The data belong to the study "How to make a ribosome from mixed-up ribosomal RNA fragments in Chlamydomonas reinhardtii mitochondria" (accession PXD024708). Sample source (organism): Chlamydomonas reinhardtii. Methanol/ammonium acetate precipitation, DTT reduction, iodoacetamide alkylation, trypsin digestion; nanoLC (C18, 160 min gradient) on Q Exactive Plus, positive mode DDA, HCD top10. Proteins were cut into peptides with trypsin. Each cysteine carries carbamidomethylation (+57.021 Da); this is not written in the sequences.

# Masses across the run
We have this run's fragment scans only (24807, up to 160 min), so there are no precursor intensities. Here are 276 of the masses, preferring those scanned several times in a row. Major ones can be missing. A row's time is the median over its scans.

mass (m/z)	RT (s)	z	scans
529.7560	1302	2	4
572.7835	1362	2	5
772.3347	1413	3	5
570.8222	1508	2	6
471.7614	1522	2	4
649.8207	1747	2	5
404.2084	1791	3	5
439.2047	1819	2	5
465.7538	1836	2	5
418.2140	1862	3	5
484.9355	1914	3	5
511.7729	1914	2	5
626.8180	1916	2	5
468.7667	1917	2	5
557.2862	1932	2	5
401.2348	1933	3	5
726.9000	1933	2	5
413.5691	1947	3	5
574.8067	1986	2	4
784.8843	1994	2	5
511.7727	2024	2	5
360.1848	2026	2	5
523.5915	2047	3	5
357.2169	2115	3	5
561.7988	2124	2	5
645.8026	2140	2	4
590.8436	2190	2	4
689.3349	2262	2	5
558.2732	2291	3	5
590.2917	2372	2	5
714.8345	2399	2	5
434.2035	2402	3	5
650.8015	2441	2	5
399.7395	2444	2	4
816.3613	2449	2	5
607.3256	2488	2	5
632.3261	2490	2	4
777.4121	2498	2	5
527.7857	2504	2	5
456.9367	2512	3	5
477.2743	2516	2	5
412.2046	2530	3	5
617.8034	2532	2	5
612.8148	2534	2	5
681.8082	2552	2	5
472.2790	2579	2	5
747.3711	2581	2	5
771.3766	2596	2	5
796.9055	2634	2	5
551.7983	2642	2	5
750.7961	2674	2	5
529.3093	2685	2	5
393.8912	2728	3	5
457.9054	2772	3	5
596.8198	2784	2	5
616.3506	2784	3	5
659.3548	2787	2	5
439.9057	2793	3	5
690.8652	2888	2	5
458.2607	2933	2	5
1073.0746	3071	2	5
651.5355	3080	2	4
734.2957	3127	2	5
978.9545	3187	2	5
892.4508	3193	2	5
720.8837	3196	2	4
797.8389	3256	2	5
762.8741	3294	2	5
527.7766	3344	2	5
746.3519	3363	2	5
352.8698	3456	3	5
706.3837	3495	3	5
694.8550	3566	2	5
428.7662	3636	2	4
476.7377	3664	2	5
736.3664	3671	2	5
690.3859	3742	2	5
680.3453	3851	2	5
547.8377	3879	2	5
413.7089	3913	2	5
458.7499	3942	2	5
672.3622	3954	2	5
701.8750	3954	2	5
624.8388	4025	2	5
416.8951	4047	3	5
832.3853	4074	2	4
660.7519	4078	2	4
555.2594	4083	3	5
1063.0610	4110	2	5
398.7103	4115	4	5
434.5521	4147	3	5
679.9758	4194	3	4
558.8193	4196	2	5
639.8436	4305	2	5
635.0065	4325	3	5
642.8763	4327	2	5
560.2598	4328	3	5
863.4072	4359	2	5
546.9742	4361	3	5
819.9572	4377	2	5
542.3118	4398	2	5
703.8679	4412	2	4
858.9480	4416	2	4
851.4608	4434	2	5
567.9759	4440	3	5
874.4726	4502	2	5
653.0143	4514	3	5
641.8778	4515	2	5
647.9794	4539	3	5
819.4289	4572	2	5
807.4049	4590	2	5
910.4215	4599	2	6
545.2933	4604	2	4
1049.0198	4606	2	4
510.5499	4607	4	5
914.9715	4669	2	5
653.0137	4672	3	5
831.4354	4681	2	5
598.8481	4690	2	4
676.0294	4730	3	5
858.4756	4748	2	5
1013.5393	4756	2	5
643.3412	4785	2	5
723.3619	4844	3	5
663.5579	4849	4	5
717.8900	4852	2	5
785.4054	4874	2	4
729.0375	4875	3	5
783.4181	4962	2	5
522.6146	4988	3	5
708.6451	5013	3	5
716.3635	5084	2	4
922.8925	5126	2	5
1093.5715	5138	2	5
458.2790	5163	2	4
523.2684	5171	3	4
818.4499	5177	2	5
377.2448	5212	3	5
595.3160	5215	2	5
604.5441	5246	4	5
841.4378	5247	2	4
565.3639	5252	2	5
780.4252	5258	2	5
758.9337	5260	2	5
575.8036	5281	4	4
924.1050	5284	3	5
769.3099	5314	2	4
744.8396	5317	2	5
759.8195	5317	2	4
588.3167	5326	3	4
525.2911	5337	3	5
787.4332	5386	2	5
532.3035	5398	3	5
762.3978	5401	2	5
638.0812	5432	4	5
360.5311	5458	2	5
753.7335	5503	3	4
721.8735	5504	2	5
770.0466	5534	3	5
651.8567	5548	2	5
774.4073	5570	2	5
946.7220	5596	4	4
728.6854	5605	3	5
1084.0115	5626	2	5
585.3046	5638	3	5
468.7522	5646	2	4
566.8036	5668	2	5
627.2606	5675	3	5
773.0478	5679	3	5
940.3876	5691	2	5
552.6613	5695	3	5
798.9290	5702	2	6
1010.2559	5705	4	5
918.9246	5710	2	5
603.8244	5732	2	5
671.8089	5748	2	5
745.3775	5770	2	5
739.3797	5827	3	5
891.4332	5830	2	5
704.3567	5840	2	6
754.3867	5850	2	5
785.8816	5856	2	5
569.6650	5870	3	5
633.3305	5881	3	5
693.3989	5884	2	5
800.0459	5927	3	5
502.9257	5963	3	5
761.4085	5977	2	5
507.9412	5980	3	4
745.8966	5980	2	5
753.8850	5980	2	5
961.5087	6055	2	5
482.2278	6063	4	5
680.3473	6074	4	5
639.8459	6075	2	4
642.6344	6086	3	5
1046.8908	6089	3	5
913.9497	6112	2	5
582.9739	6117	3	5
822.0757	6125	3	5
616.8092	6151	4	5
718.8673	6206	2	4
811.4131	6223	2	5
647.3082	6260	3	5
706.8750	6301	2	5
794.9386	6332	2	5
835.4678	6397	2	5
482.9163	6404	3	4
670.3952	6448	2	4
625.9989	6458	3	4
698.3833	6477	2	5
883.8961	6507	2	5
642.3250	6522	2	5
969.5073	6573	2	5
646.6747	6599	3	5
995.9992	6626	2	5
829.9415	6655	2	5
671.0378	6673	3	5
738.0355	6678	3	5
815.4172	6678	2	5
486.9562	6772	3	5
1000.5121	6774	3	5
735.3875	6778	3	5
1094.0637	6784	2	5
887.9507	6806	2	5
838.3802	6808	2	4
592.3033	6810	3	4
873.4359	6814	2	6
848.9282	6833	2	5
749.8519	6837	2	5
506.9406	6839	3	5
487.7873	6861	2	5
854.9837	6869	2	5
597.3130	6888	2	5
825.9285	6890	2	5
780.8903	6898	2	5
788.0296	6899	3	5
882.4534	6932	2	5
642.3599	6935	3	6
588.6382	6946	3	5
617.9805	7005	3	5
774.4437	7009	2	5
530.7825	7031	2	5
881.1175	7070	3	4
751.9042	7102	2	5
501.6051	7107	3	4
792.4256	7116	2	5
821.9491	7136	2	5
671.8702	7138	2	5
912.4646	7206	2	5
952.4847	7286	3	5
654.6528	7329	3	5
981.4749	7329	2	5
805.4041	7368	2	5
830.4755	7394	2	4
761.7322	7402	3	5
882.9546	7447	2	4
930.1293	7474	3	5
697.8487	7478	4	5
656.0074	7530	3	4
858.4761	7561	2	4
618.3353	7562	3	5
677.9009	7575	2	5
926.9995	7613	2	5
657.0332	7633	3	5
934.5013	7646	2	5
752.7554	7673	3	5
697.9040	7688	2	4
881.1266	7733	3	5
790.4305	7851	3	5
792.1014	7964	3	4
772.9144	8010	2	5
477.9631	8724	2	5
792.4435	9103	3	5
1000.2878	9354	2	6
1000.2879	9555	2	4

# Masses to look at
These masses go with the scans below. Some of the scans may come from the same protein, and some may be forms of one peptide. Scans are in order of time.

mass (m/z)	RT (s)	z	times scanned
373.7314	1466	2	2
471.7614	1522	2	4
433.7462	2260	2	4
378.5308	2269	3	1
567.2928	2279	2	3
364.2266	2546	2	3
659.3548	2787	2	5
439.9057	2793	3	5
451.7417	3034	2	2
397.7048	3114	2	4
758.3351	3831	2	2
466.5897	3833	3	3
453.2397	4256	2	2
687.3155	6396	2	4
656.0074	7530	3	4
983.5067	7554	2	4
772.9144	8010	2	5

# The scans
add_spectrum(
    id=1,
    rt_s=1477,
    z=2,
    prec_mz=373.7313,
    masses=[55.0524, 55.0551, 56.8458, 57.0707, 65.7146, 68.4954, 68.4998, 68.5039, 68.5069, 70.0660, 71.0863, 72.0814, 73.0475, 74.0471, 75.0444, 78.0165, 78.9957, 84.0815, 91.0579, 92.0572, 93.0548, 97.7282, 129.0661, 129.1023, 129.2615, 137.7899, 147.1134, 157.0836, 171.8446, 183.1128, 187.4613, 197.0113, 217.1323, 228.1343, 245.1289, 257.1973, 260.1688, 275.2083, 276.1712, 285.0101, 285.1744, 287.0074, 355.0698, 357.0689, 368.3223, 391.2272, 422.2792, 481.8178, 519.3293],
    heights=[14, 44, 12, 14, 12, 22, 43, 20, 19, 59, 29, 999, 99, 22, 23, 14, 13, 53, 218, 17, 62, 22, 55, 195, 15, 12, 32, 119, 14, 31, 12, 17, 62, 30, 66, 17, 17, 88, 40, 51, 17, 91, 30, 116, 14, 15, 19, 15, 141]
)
Peak identities: 147.1134 y1+, 275.2083 y2+, 422.2792 y3+, 519.3293 y4+, 260.1688 y4++, 129.0661 b2+, 228.1343 b3+, 129.1023 y1-H2O+, 257.1973 y2-H2O+, 217.1323 internal PF-CO, 245.1289 internal PF, 276.1712 internal FK, 70.0660 imm P, 72.0814 imm V, 84.0815 imm K-NH3
Likeliest peptide: AGVPFKK, 0.70
From: Large ribosomal subunit protein uL3m (CHLRE_01g022250v5, A0A2K3E681), if the peptide is right

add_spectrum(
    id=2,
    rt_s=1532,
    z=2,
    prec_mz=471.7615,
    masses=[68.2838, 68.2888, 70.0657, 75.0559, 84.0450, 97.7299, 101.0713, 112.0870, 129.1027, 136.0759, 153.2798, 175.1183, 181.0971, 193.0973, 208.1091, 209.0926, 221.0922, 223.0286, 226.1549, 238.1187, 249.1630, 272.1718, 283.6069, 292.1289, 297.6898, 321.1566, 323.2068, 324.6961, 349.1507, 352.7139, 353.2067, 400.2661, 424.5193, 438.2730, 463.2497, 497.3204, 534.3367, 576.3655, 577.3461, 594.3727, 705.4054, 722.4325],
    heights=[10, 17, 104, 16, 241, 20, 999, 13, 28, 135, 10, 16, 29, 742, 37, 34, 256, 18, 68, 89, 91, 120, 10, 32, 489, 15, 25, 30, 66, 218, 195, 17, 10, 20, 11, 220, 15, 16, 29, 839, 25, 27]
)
Peak identities: 175.1183 y1+, 272.1718 y2+, 400.2661 y3+, 497.3204 y4+, 249.1630 y4++, 594.3727 y5+, 297.6898 y5++, 722.4325 y6+, 221.0922 b2+, 349.1507 b3+, 577.3461 y5-NH3+, 705.4054 y6-NH3+, 353.2067 y6-NH3++, 193.0973 a2+, 321.1566 a3+, 463.2497 precursor-NH3++, 226.1549 internal PK, 292.1289 internal YQ, 323.2068 internal PPK, 70.0657 imm P, 84.0450 imm Q-NH3, 101.0713 imm Q, 112.0870 imm R-NH3, 136.0759 imm Y
Likeliest peptide: GYQPPKPR, 0.99
From: Large ribosomal subunit protein uL3m (CHLRE_01g022250v5, A0A2K3E681)

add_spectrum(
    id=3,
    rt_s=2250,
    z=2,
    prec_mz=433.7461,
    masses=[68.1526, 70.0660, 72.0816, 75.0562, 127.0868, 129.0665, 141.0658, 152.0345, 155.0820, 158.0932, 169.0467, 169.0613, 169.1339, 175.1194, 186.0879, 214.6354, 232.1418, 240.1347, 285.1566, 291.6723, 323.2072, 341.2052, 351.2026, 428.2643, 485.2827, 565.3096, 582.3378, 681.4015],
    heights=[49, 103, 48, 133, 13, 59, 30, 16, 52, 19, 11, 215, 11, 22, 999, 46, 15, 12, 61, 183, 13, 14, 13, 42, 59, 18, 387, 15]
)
Peak identities: 175.1194 y1+, 232.1418 y2+, 428.2643 y4+, 214.6354 y4++, 485.2827 y5+, 582.3378 y6+, 291.6723 y6++, 681.4015 y7+, 341.2052 y7++, 186.0879 b2+, 285.1566 b3+, 565.3096 y6-NH3+, 169.0613 b2-NH3+, 158.0932 a2+, 127.0868 internal PG-CO, 155.0820 internal PG, 351.2026 internal VPGP, 70.0660 imm P, 72.0816 imm V
Likeliest peptide: GQVPGPVGR, 0.99
From: Large ribosomal subunit protein uL3m (CHLRE_01g022250v5, A0A2K3E681)

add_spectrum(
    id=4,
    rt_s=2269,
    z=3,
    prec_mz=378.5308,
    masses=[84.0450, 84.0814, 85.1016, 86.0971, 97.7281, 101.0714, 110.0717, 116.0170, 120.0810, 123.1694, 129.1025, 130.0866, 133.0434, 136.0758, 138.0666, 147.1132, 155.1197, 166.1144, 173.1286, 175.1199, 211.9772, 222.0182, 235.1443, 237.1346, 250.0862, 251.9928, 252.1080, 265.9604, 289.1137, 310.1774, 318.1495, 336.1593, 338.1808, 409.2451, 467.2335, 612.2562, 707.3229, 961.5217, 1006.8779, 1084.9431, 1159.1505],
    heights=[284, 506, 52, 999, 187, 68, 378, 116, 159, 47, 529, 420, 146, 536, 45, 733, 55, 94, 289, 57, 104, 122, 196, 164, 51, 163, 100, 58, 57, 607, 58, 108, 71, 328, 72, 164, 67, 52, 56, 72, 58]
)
Peak identities: 147.1132 y1+, 310.1774 y2+, 409.2451 y3+, 467.2335 y7++, 338.1808 b3+, 612.2562 b5+, 129.1025 y1-H2O+, 130.0866 y1-NH3+, 707.3229 b6-H2O+, 173.1286 a2+, 237.1346 internal VH, 252.1080 internal HN, 84.0814 imm K-NH3, 86.0971 imm L/I, 110.0717 imm H, 133.0434 imm C(cam), 136.0758 imm Y
Likeliest peptide: TVHNCLVYK, 0.99
From: Large ribosomal subunit protein uL3m (CHLRE_01g022250v5, A0A2K3E681)

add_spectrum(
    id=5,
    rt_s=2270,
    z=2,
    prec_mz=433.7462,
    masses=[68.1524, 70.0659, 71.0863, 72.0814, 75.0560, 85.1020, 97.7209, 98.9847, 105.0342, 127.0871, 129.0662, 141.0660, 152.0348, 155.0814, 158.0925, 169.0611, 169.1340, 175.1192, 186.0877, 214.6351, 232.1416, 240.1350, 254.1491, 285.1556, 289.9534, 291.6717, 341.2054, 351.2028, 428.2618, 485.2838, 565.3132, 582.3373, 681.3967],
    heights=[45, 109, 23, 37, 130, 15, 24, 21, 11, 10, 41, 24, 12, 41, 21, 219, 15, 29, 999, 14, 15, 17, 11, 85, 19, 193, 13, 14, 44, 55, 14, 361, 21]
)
The same precursor as scan 3 and at about the same time. Recurring here: scan 3's y1+, y2+, y4+, y4++, y5+, y6+, y6++ and y7++.
Peak identities: 175.1192 y1+, 232.1416 y2+, 428.2618 y4+, 214.6351 y4++, 485.2838 y5+, 582.3373 y6+, 291.6717 y6++, 341.2054 y7++, 186.0877 b2+, 285.1556 b3+, 565.3132 y6-NH3+, 169.0611 b2-NH3+, 158.0925 a2+, 127.0871 internal PG-CO, 155.0814 internal PG, 254.1491 internal VPG, 351.2028 internal VPGP, 70.0659 imm P, 72.0814 imm V
Likeliest peptide: GQVPGPVGR, 0.99
From: Large ribosomal subunit protein uL3m (CHLRE_01g022250v5, A0A2K3E681)

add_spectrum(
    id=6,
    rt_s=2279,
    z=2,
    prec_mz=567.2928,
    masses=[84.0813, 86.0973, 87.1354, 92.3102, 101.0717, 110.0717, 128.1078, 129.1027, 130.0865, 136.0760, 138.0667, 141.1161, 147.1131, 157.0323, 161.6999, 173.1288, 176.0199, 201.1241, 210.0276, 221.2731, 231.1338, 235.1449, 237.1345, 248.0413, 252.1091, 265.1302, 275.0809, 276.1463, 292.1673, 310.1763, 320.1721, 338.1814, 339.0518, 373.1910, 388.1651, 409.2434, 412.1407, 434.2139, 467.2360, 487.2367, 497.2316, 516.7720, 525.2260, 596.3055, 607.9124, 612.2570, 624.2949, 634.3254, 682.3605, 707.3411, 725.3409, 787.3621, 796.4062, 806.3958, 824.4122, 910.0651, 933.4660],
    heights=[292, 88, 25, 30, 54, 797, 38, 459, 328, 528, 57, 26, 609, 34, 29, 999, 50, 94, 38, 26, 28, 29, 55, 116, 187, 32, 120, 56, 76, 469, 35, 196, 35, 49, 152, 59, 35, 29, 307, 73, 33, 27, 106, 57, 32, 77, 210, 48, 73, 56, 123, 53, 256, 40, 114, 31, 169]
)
The same neutral mass as scan 4, at another charge and at about the same time. Recurring here: that scan's b3+, b5+, y1+, y2+, y3+ and y7++.
Peak identities: 147.1131 y1+, 310.1763 y2+, 409.2434 y3+, 682.3605 y5+, 796.4062 y6+, 933.4660 y7+, 467.2360 y7++, 516.7720 y8++, 201.1241 b2+, 338.1814 b3+, 612.2570 b5+, 725.3409 b6+, 824.4122 b7+, 129.1027 y1-H2O+, 130.0865 y1-NH3+, 292.1673 y2-H2O+, 320.1721 b3-H2O+, 434.2139 b4-H2O+, 806.3958 b7-H2O+, 173.1288 a2+, 237.1345 internal VH, 252.1091 internal HN, 275.0809 internal NC, 373.1910 internal CLV, 388.1651 internal NCL, 412.1407 internal HNC, 487.2367 internal NCLV, 525.2260 internal HNCL, 84.0813 imm K-NH3, 86.0973 imm L/I, 110.0717 imm H, 136.0760 imm Y
Likeliest peptide: TVHNCLVYK, 0.99
From: Large ribosomal subunit protein uL3m (CHLRE_01g022250v5, A0A2K3E681)

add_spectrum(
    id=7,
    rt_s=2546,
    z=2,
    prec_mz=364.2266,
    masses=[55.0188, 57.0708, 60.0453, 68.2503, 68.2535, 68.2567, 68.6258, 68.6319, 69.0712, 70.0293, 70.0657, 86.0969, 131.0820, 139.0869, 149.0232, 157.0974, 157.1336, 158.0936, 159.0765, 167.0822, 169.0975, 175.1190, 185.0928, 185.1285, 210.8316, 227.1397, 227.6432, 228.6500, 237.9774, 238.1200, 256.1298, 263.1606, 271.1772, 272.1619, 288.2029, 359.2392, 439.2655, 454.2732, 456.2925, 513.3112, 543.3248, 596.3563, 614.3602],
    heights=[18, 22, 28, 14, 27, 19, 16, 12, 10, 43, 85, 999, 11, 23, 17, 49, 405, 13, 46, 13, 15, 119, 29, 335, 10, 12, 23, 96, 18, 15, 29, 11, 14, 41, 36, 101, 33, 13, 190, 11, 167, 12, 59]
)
Peak identities: 175.1190 y1+, 288.2029 y2+, 359.2392 y3+, 456.2925 y4+, 228.6500 y4++, 543.3248 y5+, 614.3602 y6+, 185.1285 b2+, 272.1619 b3+, 158.0936 y1-NH3+, 271.1772 y2-NH3+, 439.2655 y4-NH3+, 263.1606 y5-H2O++, 596.3563 y6-H2O+, 157.1336 a2+, 131.0820 internal AS-CO, 157.0974 internal SP-CO, 159.0765 internal AS, 167.0822 internal SP-H2O, 169.0975 internal PA, 185.0928 internal SP, 238.1200 internal ASP-H2O, 256.1298 internal ASP, 60.0453 imm S, 70.0657 imm P, 86.0969 imm L/I
Likeliest peptide: LASPALR, 0.90
From: Large ribosomal subunit protein uL3m (CHLRE_01g022250v5, A0A2K3E681)

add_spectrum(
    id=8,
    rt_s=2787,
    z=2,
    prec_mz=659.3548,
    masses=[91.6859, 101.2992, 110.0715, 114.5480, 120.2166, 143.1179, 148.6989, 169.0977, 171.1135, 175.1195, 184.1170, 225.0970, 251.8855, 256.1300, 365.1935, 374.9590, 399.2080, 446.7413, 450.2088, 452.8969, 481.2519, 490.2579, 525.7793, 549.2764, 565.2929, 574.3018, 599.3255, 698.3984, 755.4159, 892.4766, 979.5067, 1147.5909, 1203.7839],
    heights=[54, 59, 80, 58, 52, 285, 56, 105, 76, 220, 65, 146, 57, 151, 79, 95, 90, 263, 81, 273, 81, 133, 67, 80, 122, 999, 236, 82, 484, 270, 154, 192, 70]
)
Peak identities: 175.1195 y1+, 399.2080 y3+, 599.3255 y5+, 698.3984 y6+, 755.4159 y7+, 892.4766 y8+, 446.7413 y8++, 979.5067 y9+, 490.2579 y9++, 525.7793 y10++, 1147.5909 y11+, 574.3018 y11++, 171.1135 b2+, 481.2519 y9-H2O++, 565.2929 y11-H2O++, 143.1179 a2+, 169.0977 internal PA, 225.0970 internal SH, 256.1300 internal PAS, 450.2088 internal PASHG, 549.2764 internal PASHGV, 110.0715 imm H
Likeliest peptide: GLPASHGVSLSHR, 0.99
From: Large ribosomal subunit protein uL3m (CHLRE_01g022250v5, A0A2K3E681)

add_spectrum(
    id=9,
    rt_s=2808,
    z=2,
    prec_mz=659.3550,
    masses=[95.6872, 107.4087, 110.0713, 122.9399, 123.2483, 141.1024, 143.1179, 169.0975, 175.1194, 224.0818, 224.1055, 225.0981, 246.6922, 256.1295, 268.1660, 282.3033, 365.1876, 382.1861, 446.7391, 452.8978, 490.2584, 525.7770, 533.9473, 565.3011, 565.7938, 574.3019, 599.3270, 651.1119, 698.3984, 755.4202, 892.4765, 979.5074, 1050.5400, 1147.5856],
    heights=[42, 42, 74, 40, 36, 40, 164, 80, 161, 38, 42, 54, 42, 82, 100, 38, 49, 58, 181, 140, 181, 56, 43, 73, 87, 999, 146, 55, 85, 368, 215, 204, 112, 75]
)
Same precursor as scan 8 and at about the same time. Recurring here: that scan's y6+, y7+, y8+, y8++, y9+, y9++, y10++ and y11++.
Peak identities: 175.1194 y1+, 599.3270 y5+, 698.3984 y6+, 755.4202 y7+, 892.4765 y8+, 446.7391 y8++, 979.5074 y9+, 490.2584 y9++, 1050.5400 y10+, 525.7770 y10++, 574.3019 y11++, 268.1660 b3+, 382.1861 y3-NH3+, 565.3011 y11-H2O++, 565.7938 y11-NH3++, 143.1179 a2+, 141.1024 internal PA-CO, 169.0975 internal PA, 225.0981 internal SH, 256.1295 internal PAS, 110.0713 imm H
Likeliest peptide: GLPASHGVSLSHR, 0.99
From: Large ribosomal subunit protein uL3m (CHLRE_01g022250v5, A0A2K3E681)

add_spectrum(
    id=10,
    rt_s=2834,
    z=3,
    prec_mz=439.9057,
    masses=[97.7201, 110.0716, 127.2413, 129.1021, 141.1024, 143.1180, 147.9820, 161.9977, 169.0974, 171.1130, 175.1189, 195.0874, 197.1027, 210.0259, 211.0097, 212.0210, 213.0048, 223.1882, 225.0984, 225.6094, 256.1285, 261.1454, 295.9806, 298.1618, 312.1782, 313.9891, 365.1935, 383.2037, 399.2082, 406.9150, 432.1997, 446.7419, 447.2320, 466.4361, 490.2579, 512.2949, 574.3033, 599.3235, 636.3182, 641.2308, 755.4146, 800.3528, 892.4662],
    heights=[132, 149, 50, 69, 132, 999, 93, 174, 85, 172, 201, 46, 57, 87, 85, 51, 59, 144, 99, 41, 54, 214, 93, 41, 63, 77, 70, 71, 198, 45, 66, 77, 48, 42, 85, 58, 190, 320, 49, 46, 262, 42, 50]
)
The same neutral mass as scan 9, at another charge and at about the same time. The peaks in common include scan 9's y1+, y5+, y7+, y8++, y9++ and y11++.
Peak identities: 175.1189 y1+, 312.1782 y2+, 399.2082 y3+, 512.2949 y4+, 599.3235 y5+, 755.4146 y7+, 446.7419 y8++, 490.2579 y9++, 574.3033 y11++, 383.2037 y11+++, 171.1130 b2+, 143.1180 a2+, 141.1024 internal PA-CO, 169.0974 internal PA, 195.0874 internal HG, 197.1027 internal SH-CO, 225.0984 internal SH, 256.1285 internal PAS, 110.0716 imm H
Likeliest peptide: GLPASHGVSLSHR, 0.99
From: Large ribosomal subunit protein uL3m (CHLRE_01g022250v5, A0A2K3E681)

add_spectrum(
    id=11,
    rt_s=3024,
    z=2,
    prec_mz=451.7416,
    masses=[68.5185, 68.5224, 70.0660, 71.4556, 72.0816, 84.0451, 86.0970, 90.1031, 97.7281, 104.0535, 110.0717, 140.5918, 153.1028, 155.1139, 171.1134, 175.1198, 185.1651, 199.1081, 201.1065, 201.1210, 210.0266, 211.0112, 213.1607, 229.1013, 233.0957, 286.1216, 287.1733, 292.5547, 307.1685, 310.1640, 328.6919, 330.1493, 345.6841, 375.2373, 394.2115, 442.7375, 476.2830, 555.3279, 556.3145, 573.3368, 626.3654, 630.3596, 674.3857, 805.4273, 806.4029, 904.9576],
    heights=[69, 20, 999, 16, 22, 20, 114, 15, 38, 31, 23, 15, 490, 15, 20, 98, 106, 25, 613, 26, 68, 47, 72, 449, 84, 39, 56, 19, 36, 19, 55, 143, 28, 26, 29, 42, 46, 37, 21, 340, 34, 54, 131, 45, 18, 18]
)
Peak identities: 175.1198 y1+, 375.2373 y3+, 476.2830 y4+, 573.3368 y5+, 287.1733 y5++, 674.3857 y6+, 805.4273 y7+, 229.1013 b2+, 330.1493 b3+, 555.3279 y5-H2O+, 556.3145 y5-NH3+, 328.6919 y6-H2O++, 394.2115 y7-H2O++, 201.1065 a2+, 442.7375 precursor-H2O++, 171.1134 internal TP-CO, 199.1081 internal TP, 233.0957 internal MT, 70.0660 imm P, 86.0970 imm L/I, 104.0535 imm M
Likeliest peptide: PMTPTSLR, 0.99
From: Large ribosomal subunit protein uL3m (CHLRE_01g022250v5, A0A2K3E681)

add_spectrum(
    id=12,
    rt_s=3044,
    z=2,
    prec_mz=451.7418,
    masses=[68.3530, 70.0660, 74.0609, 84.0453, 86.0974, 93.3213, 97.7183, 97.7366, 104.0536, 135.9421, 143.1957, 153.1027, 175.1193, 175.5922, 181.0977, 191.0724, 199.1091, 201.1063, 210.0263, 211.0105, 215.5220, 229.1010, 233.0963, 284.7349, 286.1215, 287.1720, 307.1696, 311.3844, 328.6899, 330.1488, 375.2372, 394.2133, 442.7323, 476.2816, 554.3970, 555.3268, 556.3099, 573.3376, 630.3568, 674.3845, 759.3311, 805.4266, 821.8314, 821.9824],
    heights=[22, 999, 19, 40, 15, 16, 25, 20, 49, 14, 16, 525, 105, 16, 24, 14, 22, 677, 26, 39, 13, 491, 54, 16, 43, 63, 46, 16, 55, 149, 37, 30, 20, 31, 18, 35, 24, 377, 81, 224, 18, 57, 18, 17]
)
Same precursor as scan 11 and at about the same time. The peaks in common include that scan's b3+, y1+, y3+, y4+, y5+, y5++, y6+ and y7+.
Peak identities: 175.1193 y1+, 375.2372 y3+, 476.2816 y4+, 573.3376 y5+, 287.1720 y5++, 674.3845 y6+, 805.4266 y7+, 229.1010 b2+, 330.1488 b3+, 555.3268 y5-H2O+, 556.3099 y5-NH3+, 328.6899 y6-H2O++, 394.2133 y7-H2O++, 201.1063 a2+, 181.0977 internal TP-H2O, 199.1091 internal TP, 233.0963 internal MT, 70.0660 imm P, 74.0609 imm T, 86.0974 imm L/I, 104.0536 imm M
Likeliest peptide: PMTPTSLR, 0.99
From: Large ribosomal subunit protein uL3m (CHLRE_01g022250v5, A0A2K3E681)

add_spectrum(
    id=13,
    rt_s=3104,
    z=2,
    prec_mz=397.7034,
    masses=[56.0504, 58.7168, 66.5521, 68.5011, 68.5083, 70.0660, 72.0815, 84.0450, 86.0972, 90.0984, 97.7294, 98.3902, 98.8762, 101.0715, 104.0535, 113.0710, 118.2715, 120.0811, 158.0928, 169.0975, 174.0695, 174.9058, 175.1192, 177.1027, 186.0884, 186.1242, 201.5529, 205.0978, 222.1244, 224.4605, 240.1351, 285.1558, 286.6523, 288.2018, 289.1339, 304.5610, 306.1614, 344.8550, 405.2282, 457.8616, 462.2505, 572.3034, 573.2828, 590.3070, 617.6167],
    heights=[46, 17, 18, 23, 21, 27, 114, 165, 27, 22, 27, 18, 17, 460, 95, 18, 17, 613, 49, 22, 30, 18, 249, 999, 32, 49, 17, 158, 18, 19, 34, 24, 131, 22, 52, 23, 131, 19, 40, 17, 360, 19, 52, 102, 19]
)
Peak identities: 175.1192 y1+, 306.1614 y2+, 405.2282 y3+, 462.2505 y4+, 590.3070 y5+, 205.0978 b2+, 158.0928 y1-NH3+, 289.1339 y2-NH3+, 573.2828 y5-NH3+, 177.1027 a2+, 186.0884 internal QG, 285.1558 internal QGV, 72.0815 imm V, 84.0450 imm Q-NH3, 101.0715 imm Q, 104.0535 imm M, 120.0811 imm F
Likeliest peptide: GFQGVMR, 0.90
From: Large ribosomal subunit protein uL3m (CHLRE_01g022250v5, A0A2K3E681)

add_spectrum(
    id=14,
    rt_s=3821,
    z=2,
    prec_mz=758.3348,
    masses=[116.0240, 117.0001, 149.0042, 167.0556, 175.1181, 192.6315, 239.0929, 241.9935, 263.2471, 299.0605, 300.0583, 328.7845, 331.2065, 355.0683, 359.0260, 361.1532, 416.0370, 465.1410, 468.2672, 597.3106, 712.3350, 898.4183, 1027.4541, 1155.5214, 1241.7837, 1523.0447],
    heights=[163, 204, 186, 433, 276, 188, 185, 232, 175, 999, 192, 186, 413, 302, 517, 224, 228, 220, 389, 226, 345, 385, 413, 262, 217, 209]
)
Peak identities: 175.1181 y1+, 331.2065 y3+, 468.2672 y4+, 597.3106 y5+, 712.3350 y6+, 898.4183 y7+, 1027.4541 y8+, 1155.5214 y9+, 361.1532 b4+
Likeliest peptide: AGMTQEWDEHGVR, 0.99
From: Large ribosomal subunit protein uL3m (CHLRE_01g022250v5, A0A2K3E681)

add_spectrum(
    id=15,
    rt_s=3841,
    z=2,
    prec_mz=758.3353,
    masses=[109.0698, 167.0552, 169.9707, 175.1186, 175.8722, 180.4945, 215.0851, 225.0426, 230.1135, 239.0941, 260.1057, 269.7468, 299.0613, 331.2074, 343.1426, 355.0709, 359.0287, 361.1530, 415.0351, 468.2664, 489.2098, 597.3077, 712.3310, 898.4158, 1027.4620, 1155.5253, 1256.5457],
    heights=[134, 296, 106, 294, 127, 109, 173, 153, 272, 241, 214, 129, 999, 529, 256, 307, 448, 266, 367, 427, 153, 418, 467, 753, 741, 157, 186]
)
Same precursor as scan 14 and at about the same time. The peaks in common include that scan's y1+, y3+, y4+, y5+, y6+, y7+, y8+ and y9+.
Peak identities: 175.1186 y1+, 331.2074 y3+, 468.2664 y4+, 597.3077 y5+, 712.3310 y6+, 898.4158 y7+, 1027.4620 y8+, 1155.5253 y9+, 260.1057 b3+, 361.1530 b4+, 489.2098 b5+, 343.1426 b4-H2O+, 230.1135 internal TQ
Likeliest peptide: AGMTQEWDEHGVR, 0.99
From: Large ribosomal subunit protein uL3m (CHLRE_01g022250v5, A0A2K3E681)

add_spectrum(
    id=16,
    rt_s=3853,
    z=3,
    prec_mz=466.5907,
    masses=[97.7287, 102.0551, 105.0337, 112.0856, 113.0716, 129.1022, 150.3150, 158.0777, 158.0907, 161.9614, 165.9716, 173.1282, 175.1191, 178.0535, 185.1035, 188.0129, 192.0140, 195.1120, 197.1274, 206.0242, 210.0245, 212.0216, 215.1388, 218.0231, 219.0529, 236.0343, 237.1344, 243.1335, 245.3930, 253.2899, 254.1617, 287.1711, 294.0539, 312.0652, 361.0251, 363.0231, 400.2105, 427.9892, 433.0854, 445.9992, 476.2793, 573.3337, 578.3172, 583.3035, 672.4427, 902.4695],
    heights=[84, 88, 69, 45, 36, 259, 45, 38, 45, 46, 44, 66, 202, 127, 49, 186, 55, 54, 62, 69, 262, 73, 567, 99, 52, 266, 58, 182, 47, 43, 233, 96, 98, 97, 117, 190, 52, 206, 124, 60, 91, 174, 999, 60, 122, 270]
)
Against scan 12, the neutral mass is about 495.28 Da heavier. Recurring here: scan 12's y1+, y4+, y5+ and y5++.
Peak identities: 175.1191 y1+, 476.2793 y4+, 573.3337 y5+, 287.1711 y5++, 902.4695 y8+, 578.3172 y10++, 243.1335 b2+, 158.0907 y1-NH3+, 215.1388 a2+, 254.1617 internal PR, 583.3035 internal PRPMT, 102.0551 imm E, 112.0856 imm R-NH3
Likeliest peptide: LEPRPMTPTSLR, 0.90
From: Large ribosomal subunit protein uL3m (CHLRE_01g022250v5, A0A2K3E681)

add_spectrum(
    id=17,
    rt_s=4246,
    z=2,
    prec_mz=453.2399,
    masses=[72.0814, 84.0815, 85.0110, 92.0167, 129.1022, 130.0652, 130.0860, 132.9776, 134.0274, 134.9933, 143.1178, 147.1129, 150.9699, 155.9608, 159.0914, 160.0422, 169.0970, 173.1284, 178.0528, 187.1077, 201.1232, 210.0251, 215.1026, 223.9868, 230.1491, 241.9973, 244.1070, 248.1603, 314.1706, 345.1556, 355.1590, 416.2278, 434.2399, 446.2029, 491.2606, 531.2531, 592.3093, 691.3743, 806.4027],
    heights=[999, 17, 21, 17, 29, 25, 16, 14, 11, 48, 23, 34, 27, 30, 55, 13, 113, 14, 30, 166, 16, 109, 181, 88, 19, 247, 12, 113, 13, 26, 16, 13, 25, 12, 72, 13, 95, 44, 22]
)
Peak identities: 147.1129 y1+, 248.1603 y2+, 434.2399 y3+, 491.2606 y4+, 592.3093 y5+, 691.3743 y6+, 806.4027 y7+, 215.1026 b2+, 314.1706 b3+, 129.1022 y1-H2O+, 130.0860 y1-NH3+, 230.1491 y2-H2O+, 416.2278 y3-H2O+, 187.1077 a2+, 173.1284 internal VT-CO, 201.1232 internal VT, 244.1070 internal GW, 345.1556 internal TGW, 446.2029 internal TGWT, 72.0814 imm V, 84.0815 imm K-NH3, 159.0914 imm W
Likeliest peptide: VDVTGWTK, 0.99
From: Large ribosomal subunit protein uL3m (CHLRE_01g022250v5, A0A2K3E681)

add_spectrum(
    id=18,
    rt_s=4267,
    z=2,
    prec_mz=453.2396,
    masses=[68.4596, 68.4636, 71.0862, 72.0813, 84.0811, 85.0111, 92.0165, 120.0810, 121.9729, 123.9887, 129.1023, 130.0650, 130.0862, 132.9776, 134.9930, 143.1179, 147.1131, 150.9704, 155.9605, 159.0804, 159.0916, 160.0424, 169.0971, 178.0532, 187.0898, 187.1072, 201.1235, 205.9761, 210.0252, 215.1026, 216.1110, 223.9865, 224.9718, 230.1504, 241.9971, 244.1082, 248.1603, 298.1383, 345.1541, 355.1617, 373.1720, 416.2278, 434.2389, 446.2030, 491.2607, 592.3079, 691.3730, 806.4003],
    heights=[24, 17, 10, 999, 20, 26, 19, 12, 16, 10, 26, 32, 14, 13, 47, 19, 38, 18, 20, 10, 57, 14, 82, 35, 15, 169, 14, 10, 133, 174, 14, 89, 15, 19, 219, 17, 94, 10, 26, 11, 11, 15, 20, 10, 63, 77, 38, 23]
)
Same precursor as scan 17 and at about the same time. The peaks in common include that scan's b2+, y1+, y2+, y3+, y4+, y5+, y6+ and y7+.
Peak identities: 147.1131 y1+, 248.1603 y2+, 434.2389 y3+, 491.2607 y4+, 592.3079 y5+, 691.3730 y6+, 806.4003 y7+, 215.1026 b2+, 129.1023 y1-H2O+, 130.0862 y1-NH3+, 230.1504 y2-H2O+, 416.2278 y3-H2O+, 187.1072 a2+, 201.1235 internal VT, 216.1110 internal GW-CO, 244.1082 internal GW, 345.1541 internal TGW, 373.1720 internal DVTG, 446.2030 internal TGWT, 72.0813 imm V, 84.0811 imm K-NH3, 159.0916 imm W
Likeliest peptide: VDVTGWTK, 0.99
From: Large ribosomal subunit protein uL3m (CHLRE_01g022250v5, A0A2K3E681)

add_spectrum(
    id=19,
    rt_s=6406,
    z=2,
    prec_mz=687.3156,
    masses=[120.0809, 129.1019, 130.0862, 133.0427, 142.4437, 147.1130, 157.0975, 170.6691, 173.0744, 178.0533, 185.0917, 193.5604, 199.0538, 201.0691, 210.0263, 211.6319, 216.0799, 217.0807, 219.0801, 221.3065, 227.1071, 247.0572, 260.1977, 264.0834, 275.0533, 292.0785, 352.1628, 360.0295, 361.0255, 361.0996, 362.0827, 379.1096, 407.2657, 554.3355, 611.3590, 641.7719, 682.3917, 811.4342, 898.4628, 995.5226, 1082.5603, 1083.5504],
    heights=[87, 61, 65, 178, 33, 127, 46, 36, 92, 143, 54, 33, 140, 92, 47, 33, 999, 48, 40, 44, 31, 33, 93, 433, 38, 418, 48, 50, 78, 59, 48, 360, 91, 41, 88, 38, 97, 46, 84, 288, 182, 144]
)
Peak identities: 147.1130 y1+, 260.1977 y2+, 407.2657 y3+, 554.3355 y4+, 611.3590 y5+, 682.3917 y6+, 811.4342 y7+, 898.4628 y8+, 995.5226 y9+, 1082.5603 y10+, 292.0785 b2+, 379.1096 b3+, 129.1019 y1-H2O+, 130.0862 y1-NH3+, 361.0996 b3-H2O+, 133.0427 a1+, 264.0834 a2+, 157.0975 internal SP-CO, 185.0917 internal SP, 201.0691 internal MS-H2O, 217.0807 internal SE, 219.0801 internal MS, 120.0809 imm F
Likeliest peptide: CMSPSEAGFFLK, 0.99
From: Large ribosomal subunit protein uL3m (CHLRE_01g022250v5, A0A2K3E681)

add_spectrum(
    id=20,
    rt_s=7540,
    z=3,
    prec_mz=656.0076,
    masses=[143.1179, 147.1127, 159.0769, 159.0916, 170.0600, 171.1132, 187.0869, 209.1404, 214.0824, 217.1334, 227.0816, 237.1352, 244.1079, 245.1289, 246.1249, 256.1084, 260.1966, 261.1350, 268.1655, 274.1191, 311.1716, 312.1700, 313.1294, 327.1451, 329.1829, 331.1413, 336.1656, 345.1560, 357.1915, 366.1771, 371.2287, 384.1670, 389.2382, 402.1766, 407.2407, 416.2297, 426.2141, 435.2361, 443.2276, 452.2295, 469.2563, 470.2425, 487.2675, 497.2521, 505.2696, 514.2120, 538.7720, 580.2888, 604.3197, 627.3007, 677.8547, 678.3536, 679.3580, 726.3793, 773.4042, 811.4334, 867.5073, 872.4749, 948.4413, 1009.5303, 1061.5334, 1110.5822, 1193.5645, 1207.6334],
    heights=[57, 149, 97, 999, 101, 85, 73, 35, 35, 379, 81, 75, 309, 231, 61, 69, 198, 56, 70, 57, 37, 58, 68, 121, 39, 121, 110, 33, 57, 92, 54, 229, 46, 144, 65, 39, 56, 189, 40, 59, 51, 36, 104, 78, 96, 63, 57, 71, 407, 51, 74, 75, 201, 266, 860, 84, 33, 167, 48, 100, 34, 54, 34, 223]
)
Peak identities: 147.1127 y1+, 260.1966 y2+, 389.2382 y3+, 773.4042 y7+, 872.4749 y8+, 1009.5303 y9+, 505.2696 y9++, 1110.5822 y10+, 1207.6334 y11+, 604.3197 y11++, 677.8547 y12++, 726.3793 y13++, 811.4334 y15++, 159.0769 b2+, 345.1560 b3+, 402.1766 b4+, 371.2287 y3-H2O+, 327.1451 b3-H2O+, 384.1670 b4-H2O+, 497.2521 b5-H2O+, 538.7720 b10-H2O++, 143.1179 internal GL-CO, 171.1132 internal GL, 209.1404 internal HV-CO, 217.1334 internal PF-CO, 237.1352 internal HV, 244.1079 internal WG, 245.1289 internal PF, 246.1249 internal SW-CO, 256.1084 internal SW-H2O, 268.1655 internal GLP, 274.1191 internal SW, 313.1294 internal SWG-H2O, 331.1413 internal SWG, 336.1656 internal PTH, 357.1915 internal WGL, 435.2361 internal PTHV, 443.2276 internal PFPT, 514.2120 internal PSAEE, 580.2888 internal PFPTH, 627.3007 internal PSAEEL, 679.3580 internal PFPTHV, 159.0916 imm W, 678.3536 y12++ isotope
Likeliest peptide: ASWGLPFPTHVPSAEELK, 0.99
From: Large ribosomal subunit protein uL3m (CHLRE_01g022250v5, A0A2K3E681)

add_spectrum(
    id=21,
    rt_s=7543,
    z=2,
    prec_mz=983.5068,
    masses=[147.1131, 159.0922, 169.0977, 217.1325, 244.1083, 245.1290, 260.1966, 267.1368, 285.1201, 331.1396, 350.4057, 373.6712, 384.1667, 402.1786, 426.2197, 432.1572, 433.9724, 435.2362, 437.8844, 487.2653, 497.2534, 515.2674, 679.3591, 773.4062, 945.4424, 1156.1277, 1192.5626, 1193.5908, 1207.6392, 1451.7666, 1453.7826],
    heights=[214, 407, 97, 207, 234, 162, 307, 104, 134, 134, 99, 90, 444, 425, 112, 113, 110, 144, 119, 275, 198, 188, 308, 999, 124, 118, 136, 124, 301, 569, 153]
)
The same neutral mass as scan 20, at another charge and at about the same time. The peaks in common include scan 20's b4+, y1+, y2+, y7+ and y11+.
Peak identities: 147.1131 y1+, 260.1966 y2+, 773.4062 y7+, 1207.6392 y11+, 1451.7666 y13+, 402.1786 b4+, 515.2674 b5+, 1193.5908 b11+, 384.1667 b4-H2O+, 497.2534 b5-H2O+, 487.2653 a5+, 217.1325 internal PF-CO, 244.1083 internal WG, 245.1290 internal PF, 331.1396 internal SWG, 435.2362 internal PTHV, 679.3591 internal PFPTHV, 159.0922 imm W
Likeliest peptide: ASWGLPFPTHVPSAEELK, 0.90
From: Large ribosomal subunit protein uL3m (CHLRE_01g022250v5, A0A2K3E681)

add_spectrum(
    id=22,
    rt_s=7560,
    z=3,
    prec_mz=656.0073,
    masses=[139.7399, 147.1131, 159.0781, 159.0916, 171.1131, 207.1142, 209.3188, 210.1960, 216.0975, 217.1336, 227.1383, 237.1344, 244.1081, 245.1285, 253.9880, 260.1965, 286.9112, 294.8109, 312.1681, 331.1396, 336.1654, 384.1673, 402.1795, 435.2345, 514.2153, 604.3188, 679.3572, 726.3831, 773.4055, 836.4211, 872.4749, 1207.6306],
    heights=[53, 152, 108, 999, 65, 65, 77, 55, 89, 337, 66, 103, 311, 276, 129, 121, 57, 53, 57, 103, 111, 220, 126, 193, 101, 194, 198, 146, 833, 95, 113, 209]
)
The same precursor as scan 20 and at about the same time. Shared peaks include that scan's b4+, y1+, y2+, y7+, y8+, y11+, y11++ and y13++.
Peak identities: 147.1131 y1+, 260.1965 y2+, 773.4055 y7+, 872.4749 y8+, 1207.6306 y11+, 604.3188 y11++, 726.3831 y13++, 159.0781 b2+, 402.1795 b4+, 384.1673 b4-H2O+, 171.1131 internal GL, 217.1336 internal PF-CO, 237.1344 internal HV, 244.1081 internal WG, 245.1285 internal PF, 331.1396 internal SWG, 336.1654 internal PTH, 435.2345 internal PTHV, 514.2153 internal PSAEE, 679.3572 internal PFPTHV, 159.0916 imm W
Likeliest peptide: ASWGLPFPTHVPSAEELK, 0.90
From: Large ribosomal subunit protein uL3m (CHLRE_01g022250v5, A0A2K3E681)

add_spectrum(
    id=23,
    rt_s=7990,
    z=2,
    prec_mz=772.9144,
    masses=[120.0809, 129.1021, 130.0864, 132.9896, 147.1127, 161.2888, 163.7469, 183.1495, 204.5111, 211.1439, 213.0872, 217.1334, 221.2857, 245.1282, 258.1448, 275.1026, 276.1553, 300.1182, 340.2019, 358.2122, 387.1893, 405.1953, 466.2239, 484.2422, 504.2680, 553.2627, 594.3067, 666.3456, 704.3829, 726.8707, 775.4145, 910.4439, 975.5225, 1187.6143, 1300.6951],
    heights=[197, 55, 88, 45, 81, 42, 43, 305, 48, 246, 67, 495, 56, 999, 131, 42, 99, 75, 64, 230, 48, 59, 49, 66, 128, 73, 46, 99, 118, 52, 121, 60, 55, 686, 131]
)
Peak identities: 147.1127 y1+, 276.1553 y2+, 405.1953 y3+, 504.2680 y4+, 704.3829 y6+, 775.4145 y7+, 975.5225 y9+, 1187.6143 y11+, 594.3067 y11++, 1300.6951 y12+, 245.1282 b2+, 358.2122 b3+, 129.1021 y1-H2O+, 130.0864 y1-NH3+, 258.1448 y2-H2O+, 387.1893 y3-H2O+, 340.2019 b3-H2O+, 217.1334 a2+, 183.1495 internal PL-CO, 211.1439 internal PL, 213.0872 internal PD, 300.1182 internal PDS, 484.2422 internal PDSIA, 120.0809 imm F
Likeliest peptide: FPLPDSIASIVEEK, 0.99
From: Large ribosomal subunit protein uL3m (CHLRE_01g022250v5, A0A2K3E681)

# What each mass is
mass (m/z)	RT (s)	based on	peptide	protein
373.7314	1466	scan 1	AGVPFKK (uncertain)	Large ribosomal subunit protein uL3m (A0A2K3E681), if the peptide is right
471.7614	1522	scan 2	GYQPPKPR	Large ribosomal subunit protein uL3m (A0A2K3E681)
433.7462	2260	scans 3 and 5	GQVPGPVGR	Large ribosomal subunit protein uL3m (A0A2K3E681)
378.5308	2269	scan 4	TVHNCLVYK	Large ribosomal subunit protein uL3m (A0A2K3E681)
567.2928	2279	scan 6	TVHNCLVYK	Large ribosomal subunit protein uL3m (A0A2K3E681)
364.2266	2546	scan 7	LASPALR	Large ribosomal subunit protein uL3m (A0A2K3E681)
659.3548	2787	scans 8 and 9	GLPASHGVSLSHR	Large ribosomal subunit protein uL3m (A0A2K3E681)
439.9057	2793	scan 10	GLPASHGVSLSHR	Large ribosomal subunit protein uL3m (A0A2K3E681)
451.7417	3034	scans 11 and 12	PMTPTSLR	Large ribosomal subunit protein uL3m (A0A2K3E681)
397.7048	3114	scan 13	GFQGVMR	Large ribosomal subunit protein uL3m (A0A2K3E681)
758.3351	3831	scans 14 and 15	AGMTQEWDEHGVR	Large ribosomal subunit protein uL3m (A0A2K3E681)
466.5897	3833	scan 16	LEPRPMTPTSLR	Large ribosomal subunit protein uL3m (A0A2K3E681)
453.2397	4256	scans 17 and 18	VDVTGWTK	Large ribosomal subunit protein uL3m (A0A2K3E681)
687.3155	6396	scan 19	CMSPSEAGFFLK	Large ribosomal subunit protein uL3m (A0A2K3E681)
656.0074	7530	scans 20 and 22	ASWGLPFPTHVPSAEELK	Large ribosomal subunit protein uL3m (A0A2K3E681)
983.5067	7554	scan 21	ASWGLPFPTHVPSAEELK	Large ribosomal subunit protein uL3m (A0A2K3E681)
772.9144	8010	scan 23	FPLPDSIASIVEEK	Large ribosomal subunit protein uL3m (A0A2K3E681)

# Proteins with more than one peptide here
- Scans 2, 3, 4, 5, 6, 7, 8, 9, 10, 11, 12, 13, 14, 15, 16, 17, 18, 19, 20, 21, 22 and 23: 13 peptides of Large ribosomal subunit protein uL3m (CHLRE_01g022250v5, A0A2K3E681). These scans cover residues 90-111, 128-139, 147-159, 197-208, 245-252, 255-261, 267-279, 309-317, 329-337 and 346-370 of its 417 residues. Scan 1 may belong here too.